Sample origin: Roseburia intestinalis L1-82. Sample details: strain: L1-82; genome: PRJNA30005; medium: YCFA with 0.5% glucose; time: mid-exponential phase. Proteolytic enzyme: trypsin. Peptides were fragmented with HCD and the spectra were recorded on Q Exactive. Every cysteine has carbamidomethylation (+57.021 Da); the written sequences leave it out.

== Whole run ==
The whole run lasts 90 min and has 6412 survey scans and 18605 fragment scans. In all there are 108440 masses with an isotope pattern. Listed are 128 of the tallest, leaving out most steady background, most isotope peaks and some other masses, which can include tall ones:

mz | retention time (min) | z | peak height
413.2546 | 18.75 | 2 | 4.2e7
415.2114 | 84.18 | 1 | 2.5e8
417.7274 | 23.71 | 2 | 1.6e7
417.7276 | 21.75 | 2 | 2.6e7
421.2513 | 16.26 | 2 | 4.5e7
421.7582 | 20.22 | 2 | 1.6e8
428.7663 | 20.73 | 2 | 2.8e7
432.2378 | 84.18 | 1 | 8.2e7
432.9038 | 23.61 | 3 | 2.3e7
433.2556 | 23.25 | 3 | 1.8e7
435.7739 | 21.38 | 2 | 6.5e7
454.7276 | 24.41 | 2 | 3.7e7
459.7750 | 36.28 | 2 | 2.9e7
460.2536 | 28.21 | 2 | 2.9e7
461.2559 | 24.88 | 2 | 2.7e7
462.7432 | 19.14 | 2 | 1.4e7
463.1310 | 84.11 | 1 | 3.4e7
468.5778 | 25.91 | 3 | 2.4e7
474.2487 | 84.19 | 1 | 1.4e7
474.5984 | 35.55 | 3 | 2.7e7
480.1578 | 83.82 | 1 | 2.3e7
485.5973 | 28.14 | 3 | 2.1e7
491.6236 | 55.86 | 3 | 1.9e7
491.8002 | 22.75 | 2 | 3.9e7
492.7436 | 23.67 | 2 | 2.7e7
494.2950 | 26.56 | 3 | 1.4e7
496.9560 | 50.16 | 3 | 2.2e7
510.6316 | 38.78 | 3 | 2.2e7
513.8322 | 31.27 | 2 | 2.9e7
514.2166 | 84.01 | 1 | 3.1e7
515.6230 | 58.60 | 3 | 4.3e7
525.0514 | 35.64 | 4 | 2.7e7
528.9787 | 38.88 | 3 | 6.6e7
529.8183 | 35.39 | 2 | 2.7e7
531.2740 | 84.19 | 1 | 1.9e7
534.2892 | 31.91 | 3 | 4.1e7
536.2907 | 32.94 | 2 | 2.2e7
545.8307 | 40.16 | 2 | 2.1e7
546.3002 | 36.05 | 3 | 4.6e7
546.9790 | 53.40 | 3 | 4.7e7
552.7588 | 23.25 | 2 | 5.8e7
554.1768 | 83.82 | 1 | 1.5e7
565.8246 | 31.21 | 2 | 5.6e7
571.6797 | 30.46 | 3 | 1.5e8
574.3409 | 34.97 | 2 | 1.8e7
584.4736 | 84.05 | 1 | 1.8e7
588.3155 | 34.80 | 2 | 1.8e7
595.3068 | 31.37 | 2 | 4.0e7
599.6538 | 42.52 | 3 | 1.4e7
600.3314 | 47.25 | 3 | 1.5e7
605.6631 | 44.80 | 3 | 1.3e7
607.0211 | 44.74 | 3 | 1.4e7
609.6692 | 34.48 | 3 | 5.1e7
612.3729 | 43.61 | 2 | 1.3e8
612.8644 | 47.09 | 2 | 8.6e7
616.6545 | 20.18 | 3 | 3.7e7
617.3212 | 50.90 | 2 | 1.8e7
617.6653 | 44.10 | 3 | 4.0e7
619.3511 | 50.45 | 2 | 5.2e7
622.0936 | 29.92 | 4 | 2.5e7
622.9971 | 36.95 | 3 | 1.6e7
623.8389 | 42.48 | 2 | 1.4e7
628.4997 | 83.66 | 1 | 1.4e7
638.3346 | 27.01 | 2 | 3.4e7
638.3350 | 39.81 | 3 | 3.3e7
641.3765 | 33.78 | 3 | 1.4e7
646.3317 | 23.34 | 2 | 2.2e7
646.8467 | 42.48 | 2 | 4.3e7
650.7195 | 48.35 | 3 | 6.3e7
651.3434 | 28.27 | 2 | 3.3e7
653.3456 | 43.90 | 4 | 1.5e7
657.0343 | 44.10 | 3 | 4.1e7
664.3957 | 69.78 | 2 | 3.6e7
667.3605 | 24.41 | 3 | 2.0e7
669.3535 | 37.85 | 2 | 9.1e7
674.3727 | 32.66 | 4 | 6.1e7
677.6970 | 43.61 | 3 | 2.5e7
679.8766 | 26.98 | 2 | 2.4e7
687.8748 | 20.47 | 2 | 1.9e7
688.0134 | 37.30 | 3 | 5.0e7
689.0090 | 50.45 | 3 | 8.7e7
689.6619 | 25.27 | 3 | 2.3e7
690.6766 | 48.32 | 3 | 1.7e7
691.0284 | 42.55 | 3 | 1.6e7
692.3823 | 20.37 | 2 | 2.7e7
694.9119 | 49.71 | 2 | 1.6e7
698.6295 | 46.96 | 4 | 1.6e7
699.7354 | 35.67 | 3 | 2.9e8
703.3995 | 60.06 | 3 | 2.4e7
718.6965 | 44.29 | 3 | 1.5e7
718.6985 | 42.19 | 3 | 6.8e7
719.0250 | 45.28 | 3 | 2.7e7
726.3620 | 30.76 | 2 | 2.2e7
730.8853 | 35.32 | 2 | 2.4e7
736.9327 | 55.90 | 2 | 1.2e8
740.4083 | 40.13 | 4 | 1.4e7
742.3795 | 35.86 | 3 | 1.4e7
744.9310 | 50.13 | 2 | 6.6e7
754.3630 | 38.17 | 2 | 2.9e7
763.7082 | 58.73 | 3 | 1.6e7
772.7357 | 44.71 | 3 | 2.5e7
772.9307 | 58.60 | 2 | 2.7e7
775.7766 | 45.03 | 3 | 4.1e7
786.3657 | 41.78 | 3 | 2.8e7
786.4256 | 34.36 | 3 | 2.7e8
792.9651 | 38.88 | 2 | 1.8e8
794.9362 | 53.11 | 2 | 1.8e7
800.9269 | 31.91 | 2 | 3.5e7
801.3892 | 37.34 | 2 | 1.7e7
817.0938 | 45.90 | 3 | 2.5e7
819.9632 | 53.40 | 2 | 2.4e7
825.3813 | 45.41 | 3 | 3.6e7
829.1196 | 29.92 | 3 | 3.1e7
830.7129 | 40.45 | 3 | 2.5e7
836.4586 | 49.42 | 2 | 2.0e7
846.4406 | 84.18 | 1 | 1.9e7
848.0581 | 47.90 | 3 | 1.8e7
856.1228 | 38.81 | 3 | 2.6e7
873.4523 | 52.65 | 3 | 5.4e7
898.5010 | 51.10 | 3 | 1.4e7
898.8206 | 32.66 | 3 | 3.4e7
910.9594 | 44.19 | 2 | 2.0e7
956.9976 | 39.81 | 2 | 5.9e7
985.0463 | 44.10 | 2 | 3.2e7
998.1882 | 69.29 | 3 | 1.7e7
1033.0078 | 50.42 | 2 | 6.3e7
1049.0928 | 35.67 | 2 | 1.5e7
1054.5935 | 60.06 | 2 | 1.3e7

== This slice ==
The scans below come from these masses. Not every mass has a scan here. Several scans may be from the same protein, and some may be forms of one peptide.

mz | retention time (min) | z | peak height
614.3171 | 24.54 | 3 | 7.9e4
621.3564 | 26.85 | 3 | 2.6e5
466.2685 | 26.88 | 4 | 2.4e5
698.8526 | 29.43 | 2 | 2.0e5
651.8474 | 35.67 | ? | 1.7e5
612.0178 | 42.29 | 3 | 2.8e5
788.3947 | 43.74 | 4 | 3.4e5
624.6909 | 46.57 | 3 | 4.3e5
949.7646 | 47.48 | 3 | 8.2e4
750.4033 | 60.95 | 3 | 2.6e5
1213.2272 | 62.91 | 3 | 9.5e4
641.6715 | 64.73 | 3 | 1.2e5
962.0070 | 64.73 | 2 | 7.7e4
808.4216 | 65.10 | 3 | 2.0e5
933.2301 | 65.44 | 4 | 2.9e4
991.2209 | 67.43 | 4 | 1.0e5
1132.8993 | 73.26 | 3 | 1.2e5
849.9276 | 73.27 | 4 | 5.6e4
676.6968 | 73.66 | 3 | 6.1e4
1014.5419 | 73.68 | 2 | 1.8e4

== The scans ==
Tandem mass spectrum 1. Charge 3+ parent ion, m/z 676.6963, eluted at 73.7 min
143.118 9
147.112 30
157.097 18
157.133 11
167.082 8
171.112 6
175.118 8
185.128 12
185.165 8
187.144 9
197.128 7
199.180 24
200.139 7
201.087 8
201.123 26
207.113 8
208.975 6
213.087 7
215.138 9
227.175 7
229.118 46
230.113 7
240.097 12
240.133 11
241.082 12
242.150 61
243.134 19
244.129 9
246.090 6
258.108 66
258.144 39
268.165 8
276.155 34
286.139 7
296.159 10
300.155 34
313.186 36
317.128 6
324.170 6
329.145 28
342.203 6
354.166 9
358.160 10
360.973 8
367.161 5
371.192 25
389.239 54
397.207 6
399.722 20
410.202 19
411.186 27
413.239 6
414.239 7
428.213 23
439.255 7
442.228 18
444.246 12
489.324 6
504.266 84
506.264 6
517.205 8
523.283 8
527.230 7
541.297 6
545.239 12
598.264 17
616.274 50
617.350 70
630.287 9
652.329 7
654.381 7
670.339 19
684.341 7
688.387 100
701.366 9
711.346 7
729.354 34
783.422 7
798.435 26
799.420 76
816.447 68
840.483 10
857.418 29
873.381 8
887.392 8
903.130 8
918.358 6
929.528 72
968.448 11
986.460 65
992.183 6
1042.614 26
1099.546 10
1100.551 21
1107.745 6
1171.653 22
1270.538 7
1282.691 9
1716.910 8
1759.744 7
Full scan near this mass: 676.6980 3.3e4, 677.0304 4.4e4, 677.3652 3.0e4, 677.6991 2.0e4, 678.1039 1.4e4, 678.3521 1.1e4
Ranked matches:
#1 VGMGAEAIQELLQAIDLEK (99%)
Protein: DNA-directed RNA polymerase subunit beta' (rpoC, C7GG92)
Peak annotations:
y6: 688.387
y4: 504.266
y7-17: 799.420
y8: 929.528
y5: 617.350
y7: 816.447
int. QE: 258.108
b10: 986.460
int. IQ: 242.150
y3: 389.239
b7: 616.274
int. ID: 229.118
y2-18: 258.144
int. AIQ: 313.186
int. AID: 300.155
y2: 276.155
b8: 729.354
y1: 147.112
b9: 857.418
int. GAEA: 329.145
int. ID-28: 201.123
y9: 1042.614
y7-18: 798.435
int. IQE: 371.192
int. LL-28: 199.180
int. QAID: 428.213
y10: 1171.653
y7-18^2: 399.722
int. EL: 243.134
int. EAIQ: 442.228
b2: 157.097
b7-18: 598.264
int. AI: 185.128
int. QE-18: 240.097
b6: 545.239
int. AI-28: 157.133
b10-18: 968.448
b11: 1099.546
int. DLE: 358.160
y11-17: 1282.691
a8: 701.366
int. EL-28: 215.138
int. AE: 201.087
b6-18: 527.230
int. LL: 227.175
b8-18: 711.346
int. QE-28: 230.113
int. IDL: 342.203
int. GMG: 246.090
int. GMGA: 317.128
int. AIDL: 413.239

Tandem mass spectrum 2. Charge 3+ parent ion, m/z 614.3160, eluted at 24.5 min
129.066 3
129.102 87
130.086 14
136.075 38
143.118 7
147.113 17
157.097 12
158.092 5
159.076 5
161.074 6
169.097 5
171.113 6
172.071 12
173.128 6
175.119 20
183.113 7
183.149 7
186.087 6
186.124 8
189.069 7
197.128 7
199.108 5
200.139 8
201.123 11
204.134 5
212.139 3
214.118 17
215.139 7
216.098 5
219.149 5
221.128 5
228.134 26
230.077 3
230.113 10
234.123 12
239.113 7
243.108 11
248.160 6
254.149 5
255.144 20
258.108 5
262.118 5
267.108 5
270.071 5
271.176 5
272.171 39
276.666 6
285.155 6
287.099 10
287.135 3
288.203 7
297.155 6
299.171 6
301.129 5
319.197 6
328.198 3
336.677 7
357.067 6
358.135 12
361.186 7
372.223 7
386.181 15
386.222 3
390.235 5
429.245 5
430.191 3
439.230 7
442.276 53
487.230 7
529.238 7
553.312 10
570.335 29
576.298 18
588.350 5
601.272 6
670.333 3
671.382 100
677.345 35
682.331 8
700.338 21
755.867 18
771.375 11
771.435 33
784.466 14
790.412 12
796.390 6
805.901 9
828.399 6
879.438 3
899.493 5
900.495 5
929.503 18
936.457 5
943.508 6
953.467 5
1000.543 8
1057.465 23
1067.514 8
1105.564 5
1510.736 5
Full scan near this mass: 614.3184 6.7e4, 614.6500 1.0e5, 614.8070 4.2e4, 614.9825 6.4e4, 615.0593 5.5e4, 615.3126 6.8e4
Ranked matches:
#1 TFHTGGVAGNDITQGLPR (99%)
Protein: DNA-directed RNA polymerase subunit beta' (rpoC, C7GG92)
Peak annotations:
y6: 671.382
y4: 442.276
y2: 272.171
y5: 570.335
int. GVA: 228.134
b11: 1057.465
b7: 700.338
y2-17: 255.144
y1: 175.119
int. GGV: 214.118
b3: 386.181
y7: 784.466
int. AGND: 358.135
int. AGN: 243.108
b8: 771.375
y5-17: 553.312
int. GND: 287.099
b7-18: 682.331
b11^2: 529.238
b4: 487.230
b9: 828.399
b6: 601.272
int. QGL: 299.171
int. GGVA: 285.155
y1-17: 158.092
y8 iso1: 900.495
int. TGG: 216.098
y8: 899.493
a2: 221.128
int. TQG: 287.135
Another precursor seems to contribute: KVNFVSDYNVTGEAATK, 3+, precursor 614.98. Ions: y1 147.113, y2 248.160, y3 319.197, y4 390.235, y6 576.298, b5 588.350, y7 677.345, b7 790.412, b8 953.467, b9 1067.514

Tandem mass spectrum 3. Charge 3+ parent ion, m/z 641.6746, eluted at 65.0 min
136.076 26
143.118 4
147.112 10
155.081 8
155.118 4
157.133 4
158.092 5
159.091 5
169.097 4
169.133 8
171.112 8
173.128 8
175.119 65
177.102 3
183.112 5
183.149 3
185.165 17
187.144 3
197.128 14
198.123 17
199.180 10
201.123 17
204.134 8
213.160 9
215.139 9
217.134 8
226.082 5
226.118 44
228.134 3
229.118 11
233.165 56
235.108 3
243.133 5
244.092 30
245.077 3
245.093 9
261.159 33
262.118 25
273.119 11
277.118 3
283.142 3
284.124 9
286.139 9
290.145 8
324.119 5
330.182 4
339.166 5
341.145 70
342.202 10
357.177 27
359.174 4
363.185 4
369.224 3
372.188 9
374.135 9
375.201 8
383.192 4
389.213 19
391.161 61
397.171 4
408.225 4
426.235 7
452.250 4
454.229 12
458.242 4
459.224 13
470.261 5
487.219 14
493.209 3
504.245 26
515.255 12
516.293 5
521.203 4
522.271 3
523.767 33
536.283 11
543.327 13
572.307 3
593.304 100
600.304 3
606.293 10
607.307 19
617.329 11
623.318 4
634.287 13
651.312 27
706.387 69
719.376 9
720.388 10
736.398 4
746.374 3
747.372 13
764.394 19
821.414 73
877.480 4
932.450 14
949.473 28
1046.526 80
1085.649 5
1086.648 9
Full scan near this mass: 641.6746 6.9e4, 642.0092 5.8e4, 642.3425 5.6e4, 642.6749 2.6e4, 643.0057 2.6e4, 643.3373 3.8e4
Ranked matches:
#1 FIFNEIIPQDLGFVDR (99%)
Protein: DNA-directed RNA polymerase subunit beta' (rpoC, C7GG92)
Peak annotations:
y5: 593.304
y9: 1046.526
y7: 821.414
int. PQD: 341.145
y6: 706.387
y1: 175.119
int. FNE: 391.161
a2: 233.165
int. PQ: 226.118
b2: 261.159
y9^2: 523.767
int. NE: 244.092
y8: 949.473
int. NEI: 357.177
b5: 651.312
int. IFNE: 504.245
int. FN: 262.118
b6: 764.394
y3: 389.213
int. PQ-28: 198.123
int. DL-28: 201.123
y8-17: 932.450
b6-17: 747.372
b5-17: 634.287
int. IPQD: 454.229
y9-17^2: 515.255
y4: 536.283
y2-17: 273.119
int. DL: 229.118
int. EI-28: 215.139
y3-17: 372.188
int. DLG: 286.139
int. LG: 171.112
y2: 290.145
int. IFN: 375.201
int. NE-18: 226.082
y1-17: 158.092
int. NEI-18: 339.166
int. EI: 243.133
int. NEII: 470.261
a5: 623.318
int. LG-28: 143.118
b7: 877.480
b3: 408.225
a6: 736.398
b4: 522.271

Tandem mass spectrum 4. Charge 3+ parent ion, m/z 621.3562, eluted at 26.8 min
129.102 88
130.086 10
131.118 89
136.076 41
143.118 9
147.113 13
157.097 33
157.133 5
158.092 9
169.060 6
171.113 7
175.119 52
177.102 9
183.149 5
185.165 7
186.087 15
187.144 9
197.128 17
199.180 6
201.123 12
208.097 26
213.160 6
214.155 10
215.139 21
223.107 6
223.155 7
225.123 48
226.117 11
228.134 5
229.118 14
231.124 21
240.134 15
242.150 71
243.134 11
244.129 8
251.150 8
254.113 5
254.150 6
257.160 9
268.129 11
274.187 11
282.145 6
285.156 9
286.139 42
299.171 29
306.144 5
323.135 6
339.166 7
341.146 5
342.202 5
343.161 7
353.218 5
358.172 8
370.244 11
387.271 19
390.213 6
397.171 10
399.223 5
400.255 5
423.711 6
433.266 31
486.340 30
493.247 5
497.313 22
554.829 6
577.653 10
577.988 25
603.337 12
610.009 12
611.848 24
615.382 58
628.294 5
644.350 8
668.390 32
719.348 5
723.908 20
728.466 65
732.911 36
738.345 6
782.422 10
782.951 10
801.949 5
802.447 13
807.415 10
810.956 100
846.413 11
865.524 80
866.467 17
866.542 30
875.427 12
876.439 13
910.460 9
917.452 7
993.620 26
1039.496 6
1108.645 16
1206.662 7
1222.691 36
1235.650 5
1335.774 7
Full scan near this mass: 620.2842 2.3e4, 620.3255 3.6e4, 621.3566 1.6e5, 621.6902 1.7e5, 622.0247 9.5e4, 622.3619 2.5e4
Ranked matches:
#1 LQGVEINDKHIEVIVR (99%)
Protein: DNA-directed RNA polymerase subunit beta' (rpoC, C7GG92)
Peak annotations:
y14^2: 810.956
int. GV-28: 129.102
y7: 865.524
b2: 242.150
y6: 728.466
y5: 615.382
y1: 175.119
b2-17: 225.123
int. GVE: 286.139
y10: 1222.691
y12^2: 732.911
int. GV: 157.097
y11^2: 668.390
y7^2: 433.266
y4: 486.340
b3: 299.171
y8: 993.620
y10^2: 611.848
y8^2: 497.313
int. EI-28: 215.139
y12-18^2: 723.908
y3: 387.271
y15-17^2: 866.467
y9: 1108.645
int. QG: 186.087
int. VE: 229.118
y14-17^2: 802.447
int. VE-28: 201.123
y10-17^2: 603.337
y2: 274.187
y3-17: 370.244
int. GVE-18: 268.129
int. EI: 243.134
a2: 214.155
y2-17: 257.160
int. QGV: 285.156
y1-17: 158.092
int. NDK: 358.172
int. HI: 251.150
int. DK: 244.129
int. IND: 343.161
int. HI-28: 223.155
int. VI-28: 185.165
y11: 1335.774
y9^2: 554.829
b3-17: 282.145
int. VI: 213.160
int. GVEI: 399.223
y14-18^2: 801.949
int. VEI: 342.202
int. IN: 228.134

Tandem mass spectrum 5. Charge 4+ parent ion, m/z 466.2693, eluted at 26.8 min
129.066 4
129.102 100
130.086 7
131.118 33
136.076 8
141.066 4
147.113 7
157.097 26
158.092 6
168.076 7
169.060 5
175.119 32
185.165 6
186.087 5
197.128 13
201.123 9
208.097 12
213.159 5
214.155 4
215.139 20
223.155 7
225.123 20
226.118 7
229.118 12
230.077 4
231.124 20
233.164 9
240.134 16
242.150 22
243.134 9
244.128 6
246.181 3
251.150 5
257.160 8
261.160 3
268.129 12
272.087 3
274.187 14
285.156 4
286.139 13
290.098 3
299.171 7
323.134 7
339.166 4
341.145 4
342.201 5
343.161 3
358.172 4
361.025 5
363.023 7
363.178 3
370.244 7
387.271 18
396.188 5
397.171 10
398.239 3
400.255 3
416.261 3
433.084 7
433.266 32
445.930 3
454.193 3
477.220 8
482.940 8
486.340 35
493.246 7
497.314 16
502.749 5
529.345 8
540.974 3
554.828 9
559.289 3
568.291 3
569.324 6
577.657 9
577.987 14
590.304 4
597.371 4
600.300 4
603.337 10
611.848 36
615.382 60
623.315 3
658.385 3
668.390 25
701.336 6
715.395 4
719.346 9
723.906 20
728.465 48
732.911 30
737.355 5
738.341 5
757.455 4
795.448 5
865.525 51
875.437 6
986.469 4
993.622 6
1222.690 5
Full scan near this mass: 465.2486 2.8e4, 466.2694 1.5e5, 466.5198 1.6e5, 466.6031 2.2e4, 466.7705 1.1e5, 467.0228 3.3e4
Same neutral mass as scan 4, at another charge and at about the same time. Recurring here: that scan's y7^2, y8, y8^2, y9^2, y10, y10^2, y11^2 and y12^2.
Ranked matches:
#1 LQGVEINDKHIEVIVR (99%)
Protein: DNA-directed RNA polymerase subunit beta' (rpoC, C7GG92)
Peak annotations:
int. GV-28: 129.102
y5: 615.382
y7: 865.525
y6: 728.465
y10^2: 611.848
y4: 486.340
y7^2: 433.266
y1: 175.119
y12^2: 732.911
int. GV: 157.097
y11^2: 668.390
b2: 242.150
b2-17: 225.123
y12-18^2: 723.906
int. EI-28: 215.139
y3: 387.271
y8^2: 497.314
y2: 274.187
int. GVE: 286.139
int. GVE-18: 268.129
int. VE: 229.118
y10-17^2: 603.337
int. VE-28: 201.123
int. EI: 243.134
y9^2: 554.828
y2-17: 257.160
b3: 299.171
y3-17: 370.244
int. HI-28: 223.155
y8: 993.622
int. DK: 244.128
y1-17: 158.092
int. VI-28: 185.165
int. QG: 186.087
int. HI: 251.150
int. VI: 213.159
int. VEI: 342.201
y10: 1222.690
int. QGV: 285.156
a2: 214.155
int. ND: 230.077
y5-18: 597.371
int. NDK: 358.172
y14^3: 540.974
b10-17^2: 559.289
int. IND: 343.161
b4: 398.239
y11^3: 445.930

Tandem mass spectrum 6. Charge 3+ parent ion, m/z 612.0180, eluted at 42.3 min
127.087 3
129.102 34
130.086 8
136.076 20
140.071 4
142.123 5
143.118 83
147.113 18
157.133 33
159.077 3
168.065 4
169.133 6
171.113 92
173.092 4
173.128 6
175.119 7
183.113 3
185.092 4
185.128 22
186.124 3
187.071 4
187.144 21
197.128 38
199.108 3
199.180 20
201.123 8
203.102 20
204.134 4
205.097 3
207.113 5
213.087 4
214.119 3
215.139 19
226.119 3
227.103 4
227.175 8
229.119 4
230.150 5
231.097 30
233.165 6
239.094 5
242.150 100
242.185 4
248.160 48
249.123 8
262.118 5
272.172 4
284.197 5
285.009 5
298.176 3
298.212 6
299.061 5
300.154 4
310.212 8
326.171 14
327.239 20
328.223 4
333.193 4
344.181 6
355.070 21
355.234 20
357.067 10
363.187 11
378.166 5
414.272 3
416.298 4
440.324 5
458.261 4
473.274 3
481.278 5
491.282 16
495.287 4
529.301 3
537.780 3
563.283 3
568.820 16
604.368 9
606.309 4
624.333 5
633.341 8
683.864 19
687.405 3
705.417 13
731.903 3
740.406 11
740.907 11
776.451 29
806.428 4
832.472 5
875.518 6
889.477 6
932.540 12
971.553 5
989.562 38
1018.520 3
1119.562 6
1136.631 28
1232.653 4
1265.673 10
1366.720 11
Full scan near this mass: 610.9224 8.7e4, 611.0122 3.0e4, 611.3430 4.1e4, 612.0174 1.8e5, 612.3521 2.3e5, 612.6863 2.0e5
Ranked matches:
#1 GLAIITEFGGVATIKDTK (99%)
Protein: DNA-directed RNA polymerase subunit beta' (rpoC, C7GG92)
Peak annotations:
b3: 242.150
b2: 171.113
a2: 143.118
y2: 248.160
int. IT-18: 197.128
y10: 989.562
y1-18: 129.102
int. LA-28: 157.133
int. TE: 231.097
y7: 776.451
y11: 1136.631
int. LA: 185.128
int. IT-28: 187.144
int. II-28: 199.180
b4: 355.234
a4: 327.239
int. TE-28: 203.102
y13^2: 683.864
int. IT: 215.139
y1: 147.113
y11^2: 568.820
y4: 491.282
int. ITE-18: 326.171
y6: 705.417
y9: 932.540
y14^2 iso1: 740.907
y3: 363.187
y13: 1366.720
y14^2: 740.406
y12: 1265.673
y5: 604.368
int. II: 227.175
y1-17: 130.086
int. IIT-18: 310.212
y12^2: 633.341
int. ITE: 344.181
int. LAI: 298.212
y8: 875.518
int. TEF: 378.166
y12-18^2: 624.333
int. FGG: 262.118
y2-18: 230.150
y10-18: 971.553
y16^2: 832.472
int. IK: 242.185
y9-17^2: 458.261
y10^2: 495.287
int. TE-18: 213.087
int. IIT: 328.223
y3-18^2: 173.092
int. ATIK: 414.272
int. GGV: 214.119
y6-18: 687.405
y4-18: 473.274
int. FG: 205.097

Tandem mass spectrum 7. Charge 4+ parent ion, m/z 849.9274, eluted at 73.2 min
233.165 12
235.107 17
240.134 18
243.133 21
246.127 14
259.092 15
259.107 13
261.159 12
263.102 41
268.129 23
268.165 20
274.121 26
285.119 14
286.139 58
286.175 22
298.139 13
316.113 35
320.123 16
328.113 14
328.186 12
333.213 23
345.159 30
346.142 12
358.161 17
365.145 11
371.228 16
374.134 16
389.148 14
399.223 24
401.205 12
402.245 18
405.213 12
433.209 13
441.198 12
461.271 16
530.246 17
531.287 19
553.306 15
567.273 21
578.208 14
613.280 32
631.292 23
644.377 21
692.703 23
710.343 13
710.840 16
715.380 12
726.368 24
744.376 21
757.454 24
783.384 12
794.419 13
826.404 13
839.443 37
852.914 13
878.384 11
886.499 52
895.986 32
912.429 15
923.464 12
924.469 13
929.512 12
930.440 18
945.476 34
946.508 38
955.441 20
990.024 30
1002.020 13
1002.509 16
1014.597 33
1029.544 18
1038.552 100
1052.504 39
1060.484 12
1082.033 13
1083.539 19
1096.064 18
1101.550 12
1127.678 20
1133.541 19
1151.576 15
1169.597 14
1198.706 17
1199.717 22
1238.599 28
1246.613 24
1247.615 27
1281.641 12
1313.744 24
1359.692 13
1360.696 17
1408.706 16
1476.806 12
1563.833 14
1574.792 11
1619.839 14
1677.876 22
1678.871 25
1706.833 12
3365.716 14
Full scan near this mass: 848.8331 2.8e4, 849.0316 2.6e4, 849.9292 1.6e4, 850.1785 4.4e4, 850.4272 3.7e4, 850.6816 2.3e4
Ranked matches:
#1 TAIEDTLGEEFDPSTINSYDALKELLENLR (99%)
Protein: ABC transporter, solute-binding protein (RIL182_04007, C7G9B6)
Peak annotations:
y18^2: 1038.552
int. PST: 286.139
y7: 886.499
y16^2: 946.508
y14^2: 839.443
int. GEE: 316.113
y8: 1014.597
y15^2: 895.986
b6-18: 613.280
y17^2: 990.024
y14 iso1: 1678.871
y11: 1313.744
int. PSTI: 399.223
b7-18: 726.368
y6: 757.454
int. PST-18: 268.129
b6: 631.292
y18^3: 692.703
b3: 286.175
y14: 1677.876
y10 iso1: 1199.717
y5: 644.377
b7: 744.376
b3-18: 268.165
y9: 1127.678
y4: 531.287
y3: 402.245
b9: 930.440
y19^2: 1096.064
y18-18^2: 1029.544
b5: 530.246
y10: 1198.706
int. IED: 358.161
int. LKE: 371.228
b9-18: 912.429
y13: 1563.833
y20^2: 1169.597
int. TLGE: 401.205
b8-18: 783.384
y12: 1476.806
int. NSY: 365.145
Another precursor seems to contribute: VVVTGMGAITPIGLSVEEFWQSVK, 3+, precursor 849.79. Ions: y3 333.213, y4 461.271, b8 715.380, y6 794.419, y7 923.464, b10 929.512, y8 1052.504, y9 1151.576, y10 1238.599, y12 1408.706

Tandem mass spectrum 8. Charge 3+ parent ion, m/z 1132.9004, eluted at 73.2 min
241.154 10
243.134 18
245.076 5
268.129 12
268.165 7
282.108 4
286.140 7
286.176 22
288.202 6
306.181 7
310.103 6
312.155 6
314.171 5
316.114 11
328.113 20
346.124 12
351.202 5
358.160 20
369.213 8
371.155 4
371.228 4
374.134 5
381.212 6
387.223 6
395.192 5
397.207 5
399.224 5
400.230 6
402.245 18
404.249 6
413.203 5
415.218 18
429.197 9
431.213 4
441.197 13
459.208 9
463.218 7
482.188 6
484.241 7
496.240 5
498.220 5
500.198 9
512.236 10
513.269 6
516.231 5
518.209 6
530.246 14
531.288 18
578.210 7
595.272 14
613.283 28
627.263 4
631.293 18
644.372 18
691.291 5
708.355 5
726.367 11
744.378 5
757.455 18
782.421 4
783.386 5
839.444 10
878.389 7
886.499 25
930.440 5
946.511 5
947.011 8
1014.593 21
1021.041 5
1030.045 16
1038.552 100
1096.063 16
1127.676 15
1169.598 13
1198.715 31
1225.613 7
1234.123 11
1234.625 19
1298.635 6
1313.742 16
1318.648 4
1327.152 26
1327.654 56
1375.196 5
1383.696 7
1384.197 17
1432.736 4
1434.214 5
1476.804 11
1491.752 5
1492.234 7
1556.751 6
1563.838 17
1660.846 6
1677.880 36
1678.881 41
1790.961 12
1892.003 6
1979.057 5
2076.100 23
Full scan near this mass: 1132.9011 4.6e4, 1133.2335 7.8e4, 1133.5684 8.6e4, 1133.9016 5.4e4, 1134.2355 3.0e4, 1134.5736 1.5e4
Same neutral mass as scan 7, in a different charge state and at about the same time. Shared peaks include that scan's y12, y13, y14, y14^2, y16^2, y18^2, y19^2 and y20^2.
Ranked matches:
#1 TAIEDTLGEEFDPSTINSYDALKELLENLR (99%)
Protein: ABC transporter, solute-binding protein (RIL182_04007, C7G9B6)
Peak annotations:
y18^2: 1038.552
y23^2 iso1: 1327.654
y14 iso1: 1678.881
y14: 1677.880
y10: 1198.715
b6-18: 613.283
y23^2: 1327.152
y7: 886.499
y18: 2076.100
b3: 286.176
y8: 1014.593
int. EDT-18: 328.113
int. IED: 358.160
y21^2 iso1: 1234.625
b6: 631.293
y4: 531.288
y3: 402.245
y6: 757.455
b4: 415.218
int. IE: 243.134
y5: 644.372
y13: 1563.838
y24^2 iso1: 1384.197
y18-17^2: 1030.045
y11: 1313.742
y19^2: 1096.063
y9: 1127.676
b5: 530.246
y20^2: 1169.598
int. EDT: 346.124
y15: 1790.961
int. PST-18: 268.129
y12: 1476.804
int. GEE: 316.114
b7-18: 726.367
y21^2: 1234.123
b5-18: 512.236
y14^2: 839.444
int. AIED: 429.197
int. IEDT: 459.208
y16^2 iso1: 947.011
y21-17^2: 1225.613
y24^2: 1383.696
b3-18: 268.165
int. PST: 286.140
int. YDAL: 463.218
y22^2: 1298.635
y16: 1892.003
y2: 288.202
int. PSTIN: 513.269
y14-17: 1660.846
a4: 387.223
b7: 744.378
b4-18: 397.207
y16^2: 946.511
y25^2: 1434.214
y17: 1979.057
int. AIE: 314.171
b8-18: 783.386
b9: 930.440
int. ED: 245.076
int. PSTI: 399.224
y23-17^2: 1318.648
y13^2: 782.421
int. LKE: 371.228

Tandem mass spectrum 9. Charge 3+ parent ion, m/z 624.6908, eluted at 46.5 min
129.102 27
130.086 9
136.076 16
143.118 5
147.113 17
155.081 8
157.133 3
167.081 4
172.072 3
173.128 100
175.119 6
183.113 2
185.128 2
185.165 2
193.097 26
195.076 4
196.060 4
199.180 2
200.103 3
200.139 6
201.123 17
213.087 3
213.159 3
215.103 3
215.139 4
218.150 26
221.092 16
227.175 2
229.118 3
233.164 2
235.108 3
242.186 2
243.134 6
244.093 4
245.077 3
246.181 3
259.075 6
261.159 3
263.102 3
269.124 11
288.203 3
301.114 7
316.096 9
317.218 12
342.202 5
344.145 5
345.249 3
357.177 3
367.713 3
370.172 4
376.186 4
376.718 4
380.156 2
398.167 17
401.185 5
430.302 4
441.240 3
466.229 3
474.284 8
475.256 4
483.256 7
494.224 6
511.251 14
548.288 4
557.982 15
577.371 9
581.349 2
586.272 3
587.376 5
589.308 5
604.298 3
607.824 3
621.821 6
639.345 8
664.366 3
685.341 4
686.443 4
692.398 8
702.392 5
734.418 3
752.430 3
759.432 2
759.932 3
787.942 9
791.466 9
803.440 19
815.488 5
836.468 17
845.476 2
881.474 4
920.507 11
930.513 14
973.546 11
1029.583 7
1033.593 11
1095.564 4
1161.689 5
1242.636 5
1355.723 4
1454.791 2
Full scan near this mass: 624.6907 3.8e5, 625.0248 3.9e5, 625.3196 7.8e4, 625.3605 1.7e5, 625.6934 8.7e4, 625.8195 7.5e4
Ranked matches:
#1 SIPGNELKLEVDFLVAK (99%)
Protein: DNA-directed RNA polymerase subunit beta' (rpoC, C7GG92)
Peak annotations:
a2: 173.128
y1-18: 129.102
y2: 218.150
y1: 147.113
y15^2: 836.468
int. PGNE: 398.167
b2: 201.123
y15^3: 557.982
int. PGNEL: 511.251
y3: 317.218
int. PGN: 269.124
y8: 920.507
y9: 1033.593
y1-17: 130.086
y14^2: 787.942
y7: 791.466
y5: 577.371
b12-18^2: 639.345
y6: 692.398
int. GNE: 301.114
y2-18: 200.139
y10: 1161.689
int. EVD: 344.145
int. LEV: 342.202
y4: 430.302
int. DFL: 376.186
int. VDFL: 475.256
int. NEL: 357.177
y13^2 iso1: 759.932
y13^2: 759.432
b2-18: 183.113
y10^2: 581.349
Another precursor seems to contribute: GYVDEVLEVVK, 2+, precursor 625.34. Ions: b2 221.092, y2 246.181, y3 345.249, y5 587.376, y6 686.443, y7 815.488, y8 930.513, y9 1029.583

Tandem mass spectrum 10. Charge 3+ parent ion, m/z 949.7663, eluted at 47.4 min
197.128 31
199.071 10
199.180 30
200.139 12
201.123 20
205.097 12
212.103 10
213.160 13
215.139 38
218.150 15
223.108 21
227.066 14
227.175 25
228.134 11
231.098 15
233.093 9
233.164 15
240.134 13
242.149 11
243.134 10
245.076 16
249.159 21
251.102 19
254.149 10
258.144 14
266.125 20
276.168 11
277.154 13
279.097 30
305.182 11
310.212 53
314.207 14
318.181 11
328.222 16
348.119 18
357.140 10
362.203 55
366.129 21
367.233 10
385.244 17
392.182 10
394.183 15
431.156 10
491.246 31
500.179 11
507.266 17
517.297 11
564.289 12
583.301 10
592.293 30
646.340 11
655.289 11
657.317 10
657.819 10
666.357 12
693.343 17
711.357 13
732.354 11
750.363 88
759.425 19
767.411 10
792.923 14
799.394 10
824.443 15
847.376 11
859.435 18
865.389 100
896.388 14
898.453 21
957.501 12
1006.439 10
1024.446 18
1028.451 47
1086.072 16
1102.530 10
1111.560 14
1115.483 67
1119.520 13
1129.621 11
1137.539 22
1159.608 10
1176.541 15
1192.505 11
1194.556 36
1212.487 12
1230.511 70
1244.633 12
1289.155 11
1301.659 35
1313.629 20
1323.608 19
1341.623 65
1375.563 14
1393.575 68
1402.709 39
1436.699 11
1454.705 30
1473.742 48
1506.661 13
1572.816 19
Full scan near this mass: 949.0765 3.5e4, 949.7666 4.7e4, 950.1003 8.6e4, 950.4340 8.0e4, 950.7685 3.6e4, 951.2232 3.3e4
Ranked matches:
#1 EDWSLGAHQLGFIYDSYDGTTEGSAK (99%)
Protein: ABC transporter, solute-binding protein (RIL182_04007, C7G9B6)
Peak annotations:
y9: 865.389
y8: 750.363
y12: 1230.511
y13: 1393.575
y11: 1115.483
b12: 1341.623
y4: 362.203
y10: 1028.451
b11: 1194.556
y5: 491.246
y6: 592.293
b13: 1454.705
int. YD: 279.097
b10: 1137.539
int. IY-28: 249.159
int. YDS: 366.129
int. SY-28: 223.108
y2-17: 201.123
a12: 1313.629
int. HQ: 266.125
int. SY: 251.102
b12-18: 1323.608
int. YDS-18: 348.119
b9: 1024.446
y7: 693.343
b2: 245.076
b11-18: 1176.541
int. GAHQ: 394.183
y2: 218.150
int. TE: 231.098
y13-18: 1375.563
b2-18: 227.066
int. SLG: 258.144
b8: 896.388
b10-18: 1119.520
y14: 1506.661
int. SLG-18: 240.134
int. IY: 277.154
int. GF: 205.097
y2-18: 200.139
int. QL: 242.149
b4-18: 500.179
y9-18: 847.376
int. LGF: 318.181
b13-18: 1436.699
y8-18: 732.354
y3: 305.182
b9-18: 1006.439
b3: 431.156
int. IYD: 392.182
int. SY-18: 233.093

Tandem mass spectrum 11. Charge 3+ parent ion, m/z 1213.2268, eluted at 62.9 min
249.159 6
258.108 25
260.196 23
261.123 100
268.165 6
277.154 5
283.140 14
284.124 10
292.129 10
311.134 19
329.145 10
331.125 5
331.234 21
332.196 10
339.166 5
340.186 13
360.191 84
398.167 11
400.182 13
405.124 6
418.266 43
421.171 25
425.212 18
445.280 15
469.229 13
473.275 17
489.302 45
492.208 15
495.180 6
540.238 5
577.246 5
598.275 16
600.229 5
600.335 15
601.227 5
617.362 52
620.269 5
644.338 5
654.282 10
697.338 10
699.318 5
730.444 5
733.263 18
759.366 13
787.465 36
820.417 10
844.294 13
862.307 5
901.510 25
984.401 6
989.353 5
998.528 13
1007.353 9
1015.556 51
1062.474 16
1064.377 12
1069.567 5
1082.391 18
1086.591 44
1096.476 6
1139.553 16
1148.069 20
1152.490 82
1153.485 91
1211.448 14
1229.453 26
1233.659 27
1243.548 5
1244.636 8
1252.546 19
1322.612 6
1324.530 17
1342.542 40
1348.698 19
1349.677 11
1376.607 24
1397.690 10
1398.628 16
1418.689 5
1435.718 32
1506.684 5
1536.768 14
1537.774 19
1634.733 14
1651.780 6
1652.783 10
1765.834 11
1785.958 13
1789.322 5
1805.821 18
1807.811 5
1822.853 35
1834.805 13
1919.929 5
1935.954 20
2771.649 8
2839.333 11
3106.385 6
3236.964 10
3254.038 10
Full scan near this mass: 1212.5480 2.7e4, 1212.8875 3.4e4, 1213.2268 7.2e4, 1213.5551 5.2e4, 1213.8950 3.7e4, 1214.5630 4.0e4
Ranked matches:
#1 EAGASDSDEYGFIPYVLGNDTSDFANNGIQASAIK isolated at M+1 (99%)
Protein: ABC transporter, solute-binding protein (RIL182_04007, C7G9B6)
Peak annotations:
int. PY: 261.123
int. PYV: 360.191
y6: 617.362
y10: 1015.556
y5: 489.302
y11: 1086.591
y4: 418.266
b13: 1342.542
y8: 787.465
y18: 1822.853
y14: 1435.718
y12: 1233.659
b12: 1229.453
b3: 258.108
y9: 901.510
int. SDFA: 421.171
y2: 260.196
y3: 331.234
y19: 1935.954
y22^2: 1148.069
b4-18: 311.134
y15 iso1: 1537.774
b11: 1082.391
y18-17: 1805.821
b8: 733.263
b13-18: 1324.530
int. IPYV: 473.275
y22-17^2: 1139.553
y6-17: 600.335
y15: 1536.768
b12-18: 1211.448
b9-18: 844.294
int. LGND: 400.182
y10-17: 998.528
b11-18: 1064.377
y17: 1765.834
b5-18: 398.167
y16 iso1: 1652.783
b4: 329.145
b10-18: 1007.353
int. SDSD: 405.124
y16: 1651.780
b7-18 iso1: 601.227
int. PYVLGN: 644.338
int. NDT: 331.125
b7-18: 600.229
y11-17: 1069.567
b9: 862.307
y14-17: 1418.689
y7: 730.444

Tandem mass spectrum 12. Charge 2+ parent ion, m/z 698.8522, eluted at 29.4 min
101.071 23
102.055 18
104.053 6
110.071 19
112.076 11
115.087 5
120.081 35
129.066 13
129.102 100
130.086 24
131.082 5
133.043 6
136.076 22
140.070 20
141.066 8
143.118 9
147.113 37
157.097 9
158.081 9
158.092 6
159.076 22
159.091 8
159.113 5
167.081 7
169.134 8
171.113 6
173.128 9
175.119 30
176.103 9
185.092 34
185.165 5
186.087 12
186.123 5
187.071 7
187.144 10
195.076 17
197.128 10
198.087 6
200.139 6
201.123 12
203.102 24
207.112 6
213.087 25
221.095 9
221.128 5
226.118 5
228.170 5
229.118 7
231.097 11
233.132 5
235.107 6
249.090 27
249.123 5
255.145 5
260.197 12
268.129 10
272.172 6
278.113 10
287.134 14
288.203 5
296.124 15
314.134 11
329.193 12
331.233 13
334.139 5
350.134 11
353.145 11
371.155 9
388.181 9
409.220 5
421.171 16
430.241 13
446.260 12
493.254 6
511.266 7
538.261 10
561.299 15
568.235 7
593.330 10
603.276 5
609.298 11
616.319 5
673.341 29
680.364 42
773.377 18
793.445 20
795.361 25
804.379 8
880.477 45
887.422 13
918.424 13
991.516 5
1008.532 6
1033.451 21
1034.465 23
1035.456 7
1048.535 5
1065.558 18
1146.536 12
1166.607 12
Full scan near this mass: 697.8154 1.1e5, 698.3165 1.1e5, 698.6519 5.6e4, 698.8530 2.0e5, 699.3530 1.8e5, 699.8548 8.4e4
Ranked matches:
#1 ETTGQSISFDAIK (99%)
Protein: DNA-directed RNA polymerase subunit beta' (rpoC, C7GG92)
Peak annotations:
y1-18: 129.102
y8: 880.477
y6: 680.364
y1: 147.113
F immonium: 120.081
b2-18: 213.087
a2: 203.102
y1-17: 130.086
Q immonium: 101.071
y7: 793.445
a1: 102.055
y10: 1065.558
int. SFDA: 421.171
int. TGQ: 287.134
y3: 331.233
y2: 260.197
y11: 1166.607
y4: 446.260
b3-18: 314.134
b2: 231.097
int. SFD: 350.134
y5: 593.330
b4-18: 371.155
int. TTGQ: 388.181
b8: 804.379
y9: 1008.532
y9-17: 991.516
int. FDA: 334.139
y10-17: 1048.535
Another precursor seems to contribute: M[Oxidation]TLDNMGWTGPR, 2+, precursor 697.82. Ions: y1 175.119, b2 249.090, y2 272.172, y3 329.193, y4 430.241, y5 616.319, y6 673.341, y8 918.424, y9 1033.451, y10 1146.536

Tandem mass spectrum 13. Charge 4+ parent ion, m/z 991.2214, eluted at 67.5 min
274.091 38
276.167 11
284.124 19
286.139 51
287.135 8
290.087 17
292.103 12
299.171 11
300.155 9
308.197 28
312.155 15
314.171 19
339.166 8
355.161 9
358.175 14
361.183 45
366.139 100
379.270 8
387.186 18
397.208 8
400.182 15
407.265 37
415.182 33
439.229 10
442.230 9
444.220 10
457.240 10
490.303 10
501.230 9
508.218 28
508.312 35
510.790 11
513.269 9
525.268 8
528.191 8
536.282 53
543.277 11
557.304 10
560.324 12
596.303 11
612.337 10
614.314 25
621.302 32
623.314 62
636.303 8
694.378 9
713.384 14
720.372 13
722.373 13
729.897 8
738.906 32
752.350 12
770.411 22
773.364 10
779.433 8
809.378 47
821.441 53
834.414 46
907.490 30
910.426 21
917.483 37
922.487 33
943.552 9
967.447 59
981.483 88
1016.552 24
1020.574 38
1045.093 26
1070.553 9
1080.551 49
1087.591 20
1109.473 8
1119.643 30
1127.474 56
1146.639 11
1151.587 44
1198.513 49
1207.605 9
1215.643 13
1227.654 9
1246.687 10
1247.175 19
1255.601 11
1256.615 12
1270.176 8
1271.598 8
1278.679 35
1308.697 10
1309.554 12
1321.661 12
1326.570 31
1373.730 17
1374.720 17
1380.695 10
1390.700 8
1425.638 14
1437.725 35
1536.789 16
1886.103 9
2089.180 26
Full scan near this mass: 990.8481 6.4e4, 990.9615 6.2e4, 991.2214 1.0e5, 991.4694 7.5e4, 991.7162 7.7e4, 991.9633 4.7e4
Ranked matches:
#1 AEIQTALEDMAEAFKEDTGIELEVQACGTGESPYTR isolated at M+2 (90%)
Protein: ABC transporter, solute-binding protein (RIL182_04007, C7G9B6)
Peak annotations:
y5: 623.314
y9: 967.447
y10: 1127.474
y4: 536.282
y11: 1198.513
y7: 809.378
y12: 1326.570
b6: 614.314
y8: 910.426
b3: 314.171
int. DTGI: 387.186
y13: 1425.638
y12-17: 1309.554
y6: 752.350
int. VQA: 299.171
y2: 276.167
b6-18: 596.303
b5: 543.277
y3: 439.229
int. GIE: 300.155
b4: 442.230
b5-18: 525.268
y10-18: 1109.473

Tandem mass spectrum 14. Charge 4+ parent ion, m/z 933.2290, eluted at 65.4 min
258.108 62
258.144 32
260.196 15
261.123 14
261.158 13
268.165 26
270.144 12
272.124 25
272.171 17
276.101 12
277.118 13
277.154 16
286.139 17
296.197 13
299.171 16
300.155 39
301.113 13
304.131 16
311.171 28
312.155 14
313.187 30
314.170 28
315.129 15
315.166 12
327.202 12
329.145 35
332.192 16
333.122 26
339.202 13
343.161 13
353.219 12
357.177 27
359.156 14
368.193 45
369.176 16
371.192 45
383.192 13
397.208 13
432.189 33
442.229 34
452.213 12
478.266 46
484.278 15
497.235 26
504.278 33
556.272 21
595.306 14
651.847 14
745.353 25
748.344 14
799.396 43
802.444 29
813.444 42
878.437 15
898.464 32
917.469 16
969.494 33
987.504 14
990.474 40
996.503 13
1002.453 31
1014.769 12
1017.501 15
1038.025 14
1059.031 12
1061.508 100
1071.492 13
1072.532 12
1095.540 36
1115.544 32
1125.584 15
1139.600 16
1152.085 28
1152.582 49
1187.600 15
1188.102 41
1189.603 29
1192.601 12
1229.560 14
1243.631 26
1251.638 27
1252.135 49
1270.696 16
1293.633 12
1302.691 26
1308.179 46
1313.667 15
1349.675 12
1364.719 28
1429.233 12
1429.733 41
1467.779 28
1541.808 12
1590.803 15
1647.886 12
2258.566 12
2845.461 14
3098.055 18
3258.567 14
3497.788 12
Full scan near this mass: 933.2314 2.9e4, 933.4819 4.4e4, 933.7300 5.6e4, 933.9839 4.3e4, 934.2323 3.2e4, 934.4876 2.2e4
Ranked matches:
#1 VGM[Oxidation]GAEAIQELLQAIDLEKDSAELKAELEDATGQK (99%)
Protein: DNA-directed RNA polymerase subunit beta' (rpoC, C7GG92)
Peak annotations:
y10: 1061.508
int. GAE: 258.108
b33^3: 1152.582
y23^2 iso1: 1252.135
y24^2: 1308.179
b5-64: 368.193
int. IQE: 371.192
y22^2 iso1: 1188.102
y9: 990.474
int. AID: 300.155
y20^2: 1095.540
int. GAEA: 329.145
int. EAIQ: 442.229
y5: 504.278
b5: 432.189
b11: 1115.544
y2-17: 258.144
b10: 1002.453
int. AIQ: 313.187
y11: 1189.603
y21^2: 1152.085
int. EAI: 314.170
y25^2: 1364.719
y23^2: 1251.638
int. GM[Oxidation]GA: 333.122
b6-64: 497.235
y12: 1302.691
b8: 745.353
int. AEA: 272.124
y3: 332.192
b3: 304.131
y22^2: 1187.600
int. IQEL: 484.278
y12^2: 651.847
y19^2: 1038.025
y7: 748.344
y11^2: 595.306
y11^3: 397.208
y26^2: 1429.233
y3-17: 315.166
int. M[Oxidation]GA: 276.101

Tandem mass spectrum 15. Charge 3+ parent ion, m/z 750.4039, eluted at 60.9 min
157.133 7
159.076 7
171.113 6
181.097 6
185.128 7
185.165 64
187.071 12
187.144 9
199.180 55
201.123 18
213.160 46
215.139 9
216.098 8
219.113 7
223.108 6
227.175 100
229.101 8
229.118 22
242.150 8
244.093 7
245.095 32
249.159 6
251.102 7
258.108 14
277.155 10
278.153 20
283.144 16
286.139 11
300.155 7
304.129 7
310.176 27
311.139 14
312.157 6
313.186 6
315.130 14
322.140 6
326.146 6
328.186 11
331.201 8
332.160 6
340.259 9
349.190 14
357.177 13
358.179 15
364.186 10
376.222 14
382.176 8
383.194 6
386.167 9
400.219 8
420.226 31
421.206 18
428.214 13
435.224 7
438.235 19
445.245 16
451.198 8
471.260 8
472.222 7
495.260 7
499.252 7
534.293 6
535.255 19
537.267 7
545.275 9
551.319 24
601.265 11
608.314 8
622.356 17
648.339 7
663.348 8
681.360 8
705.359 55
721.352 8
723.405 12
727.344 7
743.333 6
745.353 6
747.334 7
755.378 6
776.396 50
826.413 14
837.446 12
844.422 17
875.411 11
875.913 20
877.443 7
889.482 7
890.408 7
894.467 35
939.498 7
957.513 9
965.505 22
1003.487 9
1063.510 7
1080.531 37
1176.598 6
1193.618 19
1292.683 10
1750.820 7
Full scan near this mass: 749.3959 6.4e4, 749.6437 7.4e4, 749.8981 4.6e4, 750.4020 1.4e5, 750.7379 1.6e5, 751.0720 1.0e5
Ranked matches:
#1 VLYFASYIVLDAGNTALQYK (99%)
Protein: DNA-directed RNA polymerase subunit beta' (rpoC, C7GG92)
Peak annotations:
a2: 185.165
b2: 213.160
y10: 1080.531
y8: 894.467
y2: 310.176
y4: 551.319
y9: 965.505
y11: 1193.618
y3: 438.235
y3-17: 421.206
b7: 844.422
y5: 622.356
b3: 376.222
b7-18: 826.413
int. LDAG: 357.177
y6: 723.405
y7: 837.446
int. VLD: 328.186
y12: 1292.683
int. SYI: 364.186
b8: 957.513
int. YFA: 382.176
int. NTAL: 400.219
b6: 681.360
b6-18: 663.348
int. ASY-18: 304.129
b8-18: 939.498
y8-17: 877.443
y10-17: 1063.510
int. LDA: 300.155
int. DAG: 244.093
int. ASYI: 435.224
int. LYFA: 495.260
y11-17: 1176.598
int. ASY: 322.140
y4-17: 534.293
int. ALQ: 313.186
Another precursor seems to contribute: ILIPM[Oxidation]INEAAFIKM[Oxidation]EGVSDIAGIDAAMK, 4+, precursor 749.14. Ions: b2 227.175, y2 278.153, b3 340.259, y3 349.190, y4 420.226, y5 535.255, y6 648.339, y7 705.359, y8 776.396, y9 889.482

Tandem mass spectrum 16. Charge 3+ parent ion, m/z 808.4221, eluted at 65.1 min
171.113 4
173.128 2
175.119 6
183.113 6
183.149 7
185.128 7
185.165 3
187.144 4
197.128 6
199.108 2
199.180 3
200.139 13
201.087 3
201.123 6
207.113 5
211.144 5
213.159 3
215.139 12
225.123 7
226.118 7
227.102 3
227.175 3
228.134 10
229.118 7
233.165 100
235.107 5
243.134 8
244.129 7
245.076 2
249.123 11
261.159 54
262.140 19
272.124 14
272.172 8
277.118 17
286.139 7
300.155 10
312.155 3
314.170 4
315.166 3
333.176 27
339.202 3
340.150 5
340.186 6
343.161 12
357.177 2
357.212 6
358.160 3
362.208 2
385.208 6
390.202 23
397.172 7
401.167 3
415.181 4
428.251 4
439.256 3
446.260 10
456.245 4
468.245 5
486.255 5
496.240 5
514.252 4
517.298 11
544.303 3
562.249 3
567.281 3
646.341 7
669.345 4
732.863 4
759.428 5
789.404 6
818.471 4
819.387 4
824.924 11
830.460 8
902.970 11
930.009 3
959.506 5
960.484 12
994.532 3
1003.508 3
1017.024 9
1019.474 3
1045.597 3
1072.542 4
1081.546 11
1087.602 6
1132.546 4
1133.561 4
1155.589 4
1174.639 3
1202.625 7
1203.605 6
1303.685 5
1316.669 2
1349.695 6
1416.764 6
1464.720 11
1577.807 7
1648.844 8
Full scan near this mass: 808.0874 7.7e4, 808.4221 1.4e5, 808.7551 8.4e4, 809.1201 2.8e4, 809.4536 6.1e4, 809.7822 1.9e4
Ranked matches: unidentified
Part of the spectrum fits: NLPIEVTEILEENLSDLTVKR, 3+, precursor 809.11. Ions: y1 175.119, b2 228.134, y7 818.471, y9 1045.597, y10 1174.639, y11 1303.685, y12 1416.764

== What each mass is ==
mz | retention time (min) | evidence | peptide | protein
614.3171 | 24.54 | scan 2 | TFHTGGVAGNDITQGLPR | rpoC
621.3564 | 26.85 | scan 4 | LQGVEINDKHIEVIVR | rpoC
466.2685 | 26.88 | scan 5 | LQGVEINDKHIEVIVR | rpoC
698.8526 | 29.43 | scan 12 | ETTGQSISFDAIK | rpoC
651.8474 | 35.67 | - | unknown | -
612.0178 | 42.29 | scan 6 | GLAIITEFGGVATIKDTK | rpoC
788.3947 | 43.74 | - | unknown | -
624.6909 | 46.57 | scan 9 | SIPGNELKLEVDFLVAK | rpoC
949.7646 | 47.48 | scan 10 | EDWSLGAHQLGFIYDSYDGTTEGSAK | ABC transporter, solute-binding protein (C7G9B6)
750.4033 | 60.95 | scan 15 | VLYFASYIVLDAGNTALQYK | rpoC
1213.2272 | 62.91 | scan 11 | EAGASDSDEYGFIPYVLGNDTSDFANNGIQASAIK isolated at M+1 | ABC transporter, solute-binding protein (C7G9B6)
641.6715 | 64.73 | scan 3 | FIFNEIIPQDLGFVDR | rpoC
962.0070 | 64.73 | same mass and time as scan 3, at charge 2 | FIFNEIIPQDLGFVDR | rpoC
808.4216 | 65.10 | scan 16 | unknown | -
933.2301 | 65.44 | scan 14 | VGM[Oxidation]GAEAIQELLQAIDLEKDSAELKAELEDATGQK | rpoC
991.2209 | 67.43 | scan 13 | AEIQTALEDMAEAFKEDTGIELEVQACGTGESPYTR isolated at M+2 | ABC transporter, solute-binding protein (C7G9B6)
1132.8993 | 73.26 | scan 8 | TAIEDTLGEEFDPSTINSYDALKELLENLR | ABC transporter, solute-binding protein (C7G9B6)
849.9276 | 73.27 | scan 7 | TAIEDTLGEEFDPSTINSYDALKELLENLR | ABC transporter, solute-binding protein (C7G9B6)
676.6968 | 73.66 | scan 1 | VGMGAEAIQELLQAIDLEK | rpoC
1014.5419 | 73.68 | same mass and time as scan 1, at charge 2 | VGMGAEAIQELLQAIDLEK | rpoC

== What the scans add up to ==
- Scans 1, 2, 3, 4, 5, 6, 9, 12, 14 and 15: 9 peptides of DNA-directed RNA polymerase subunit beta' (rpoC, C7GG92). These scans cover residues 8-20, 137-156, 177-211, 571-603, 935-952, 964-981 and 1054-1069 of its 1223 residues.
- Scans 7, 8, 10, 11 and 13: 4 peptides of ABC transporter, solute-binding protein (RIL182_04007, C7G9B6). These scans cover residues 77-112, 181-210, 223-248 and 318-352 of its 464 residues.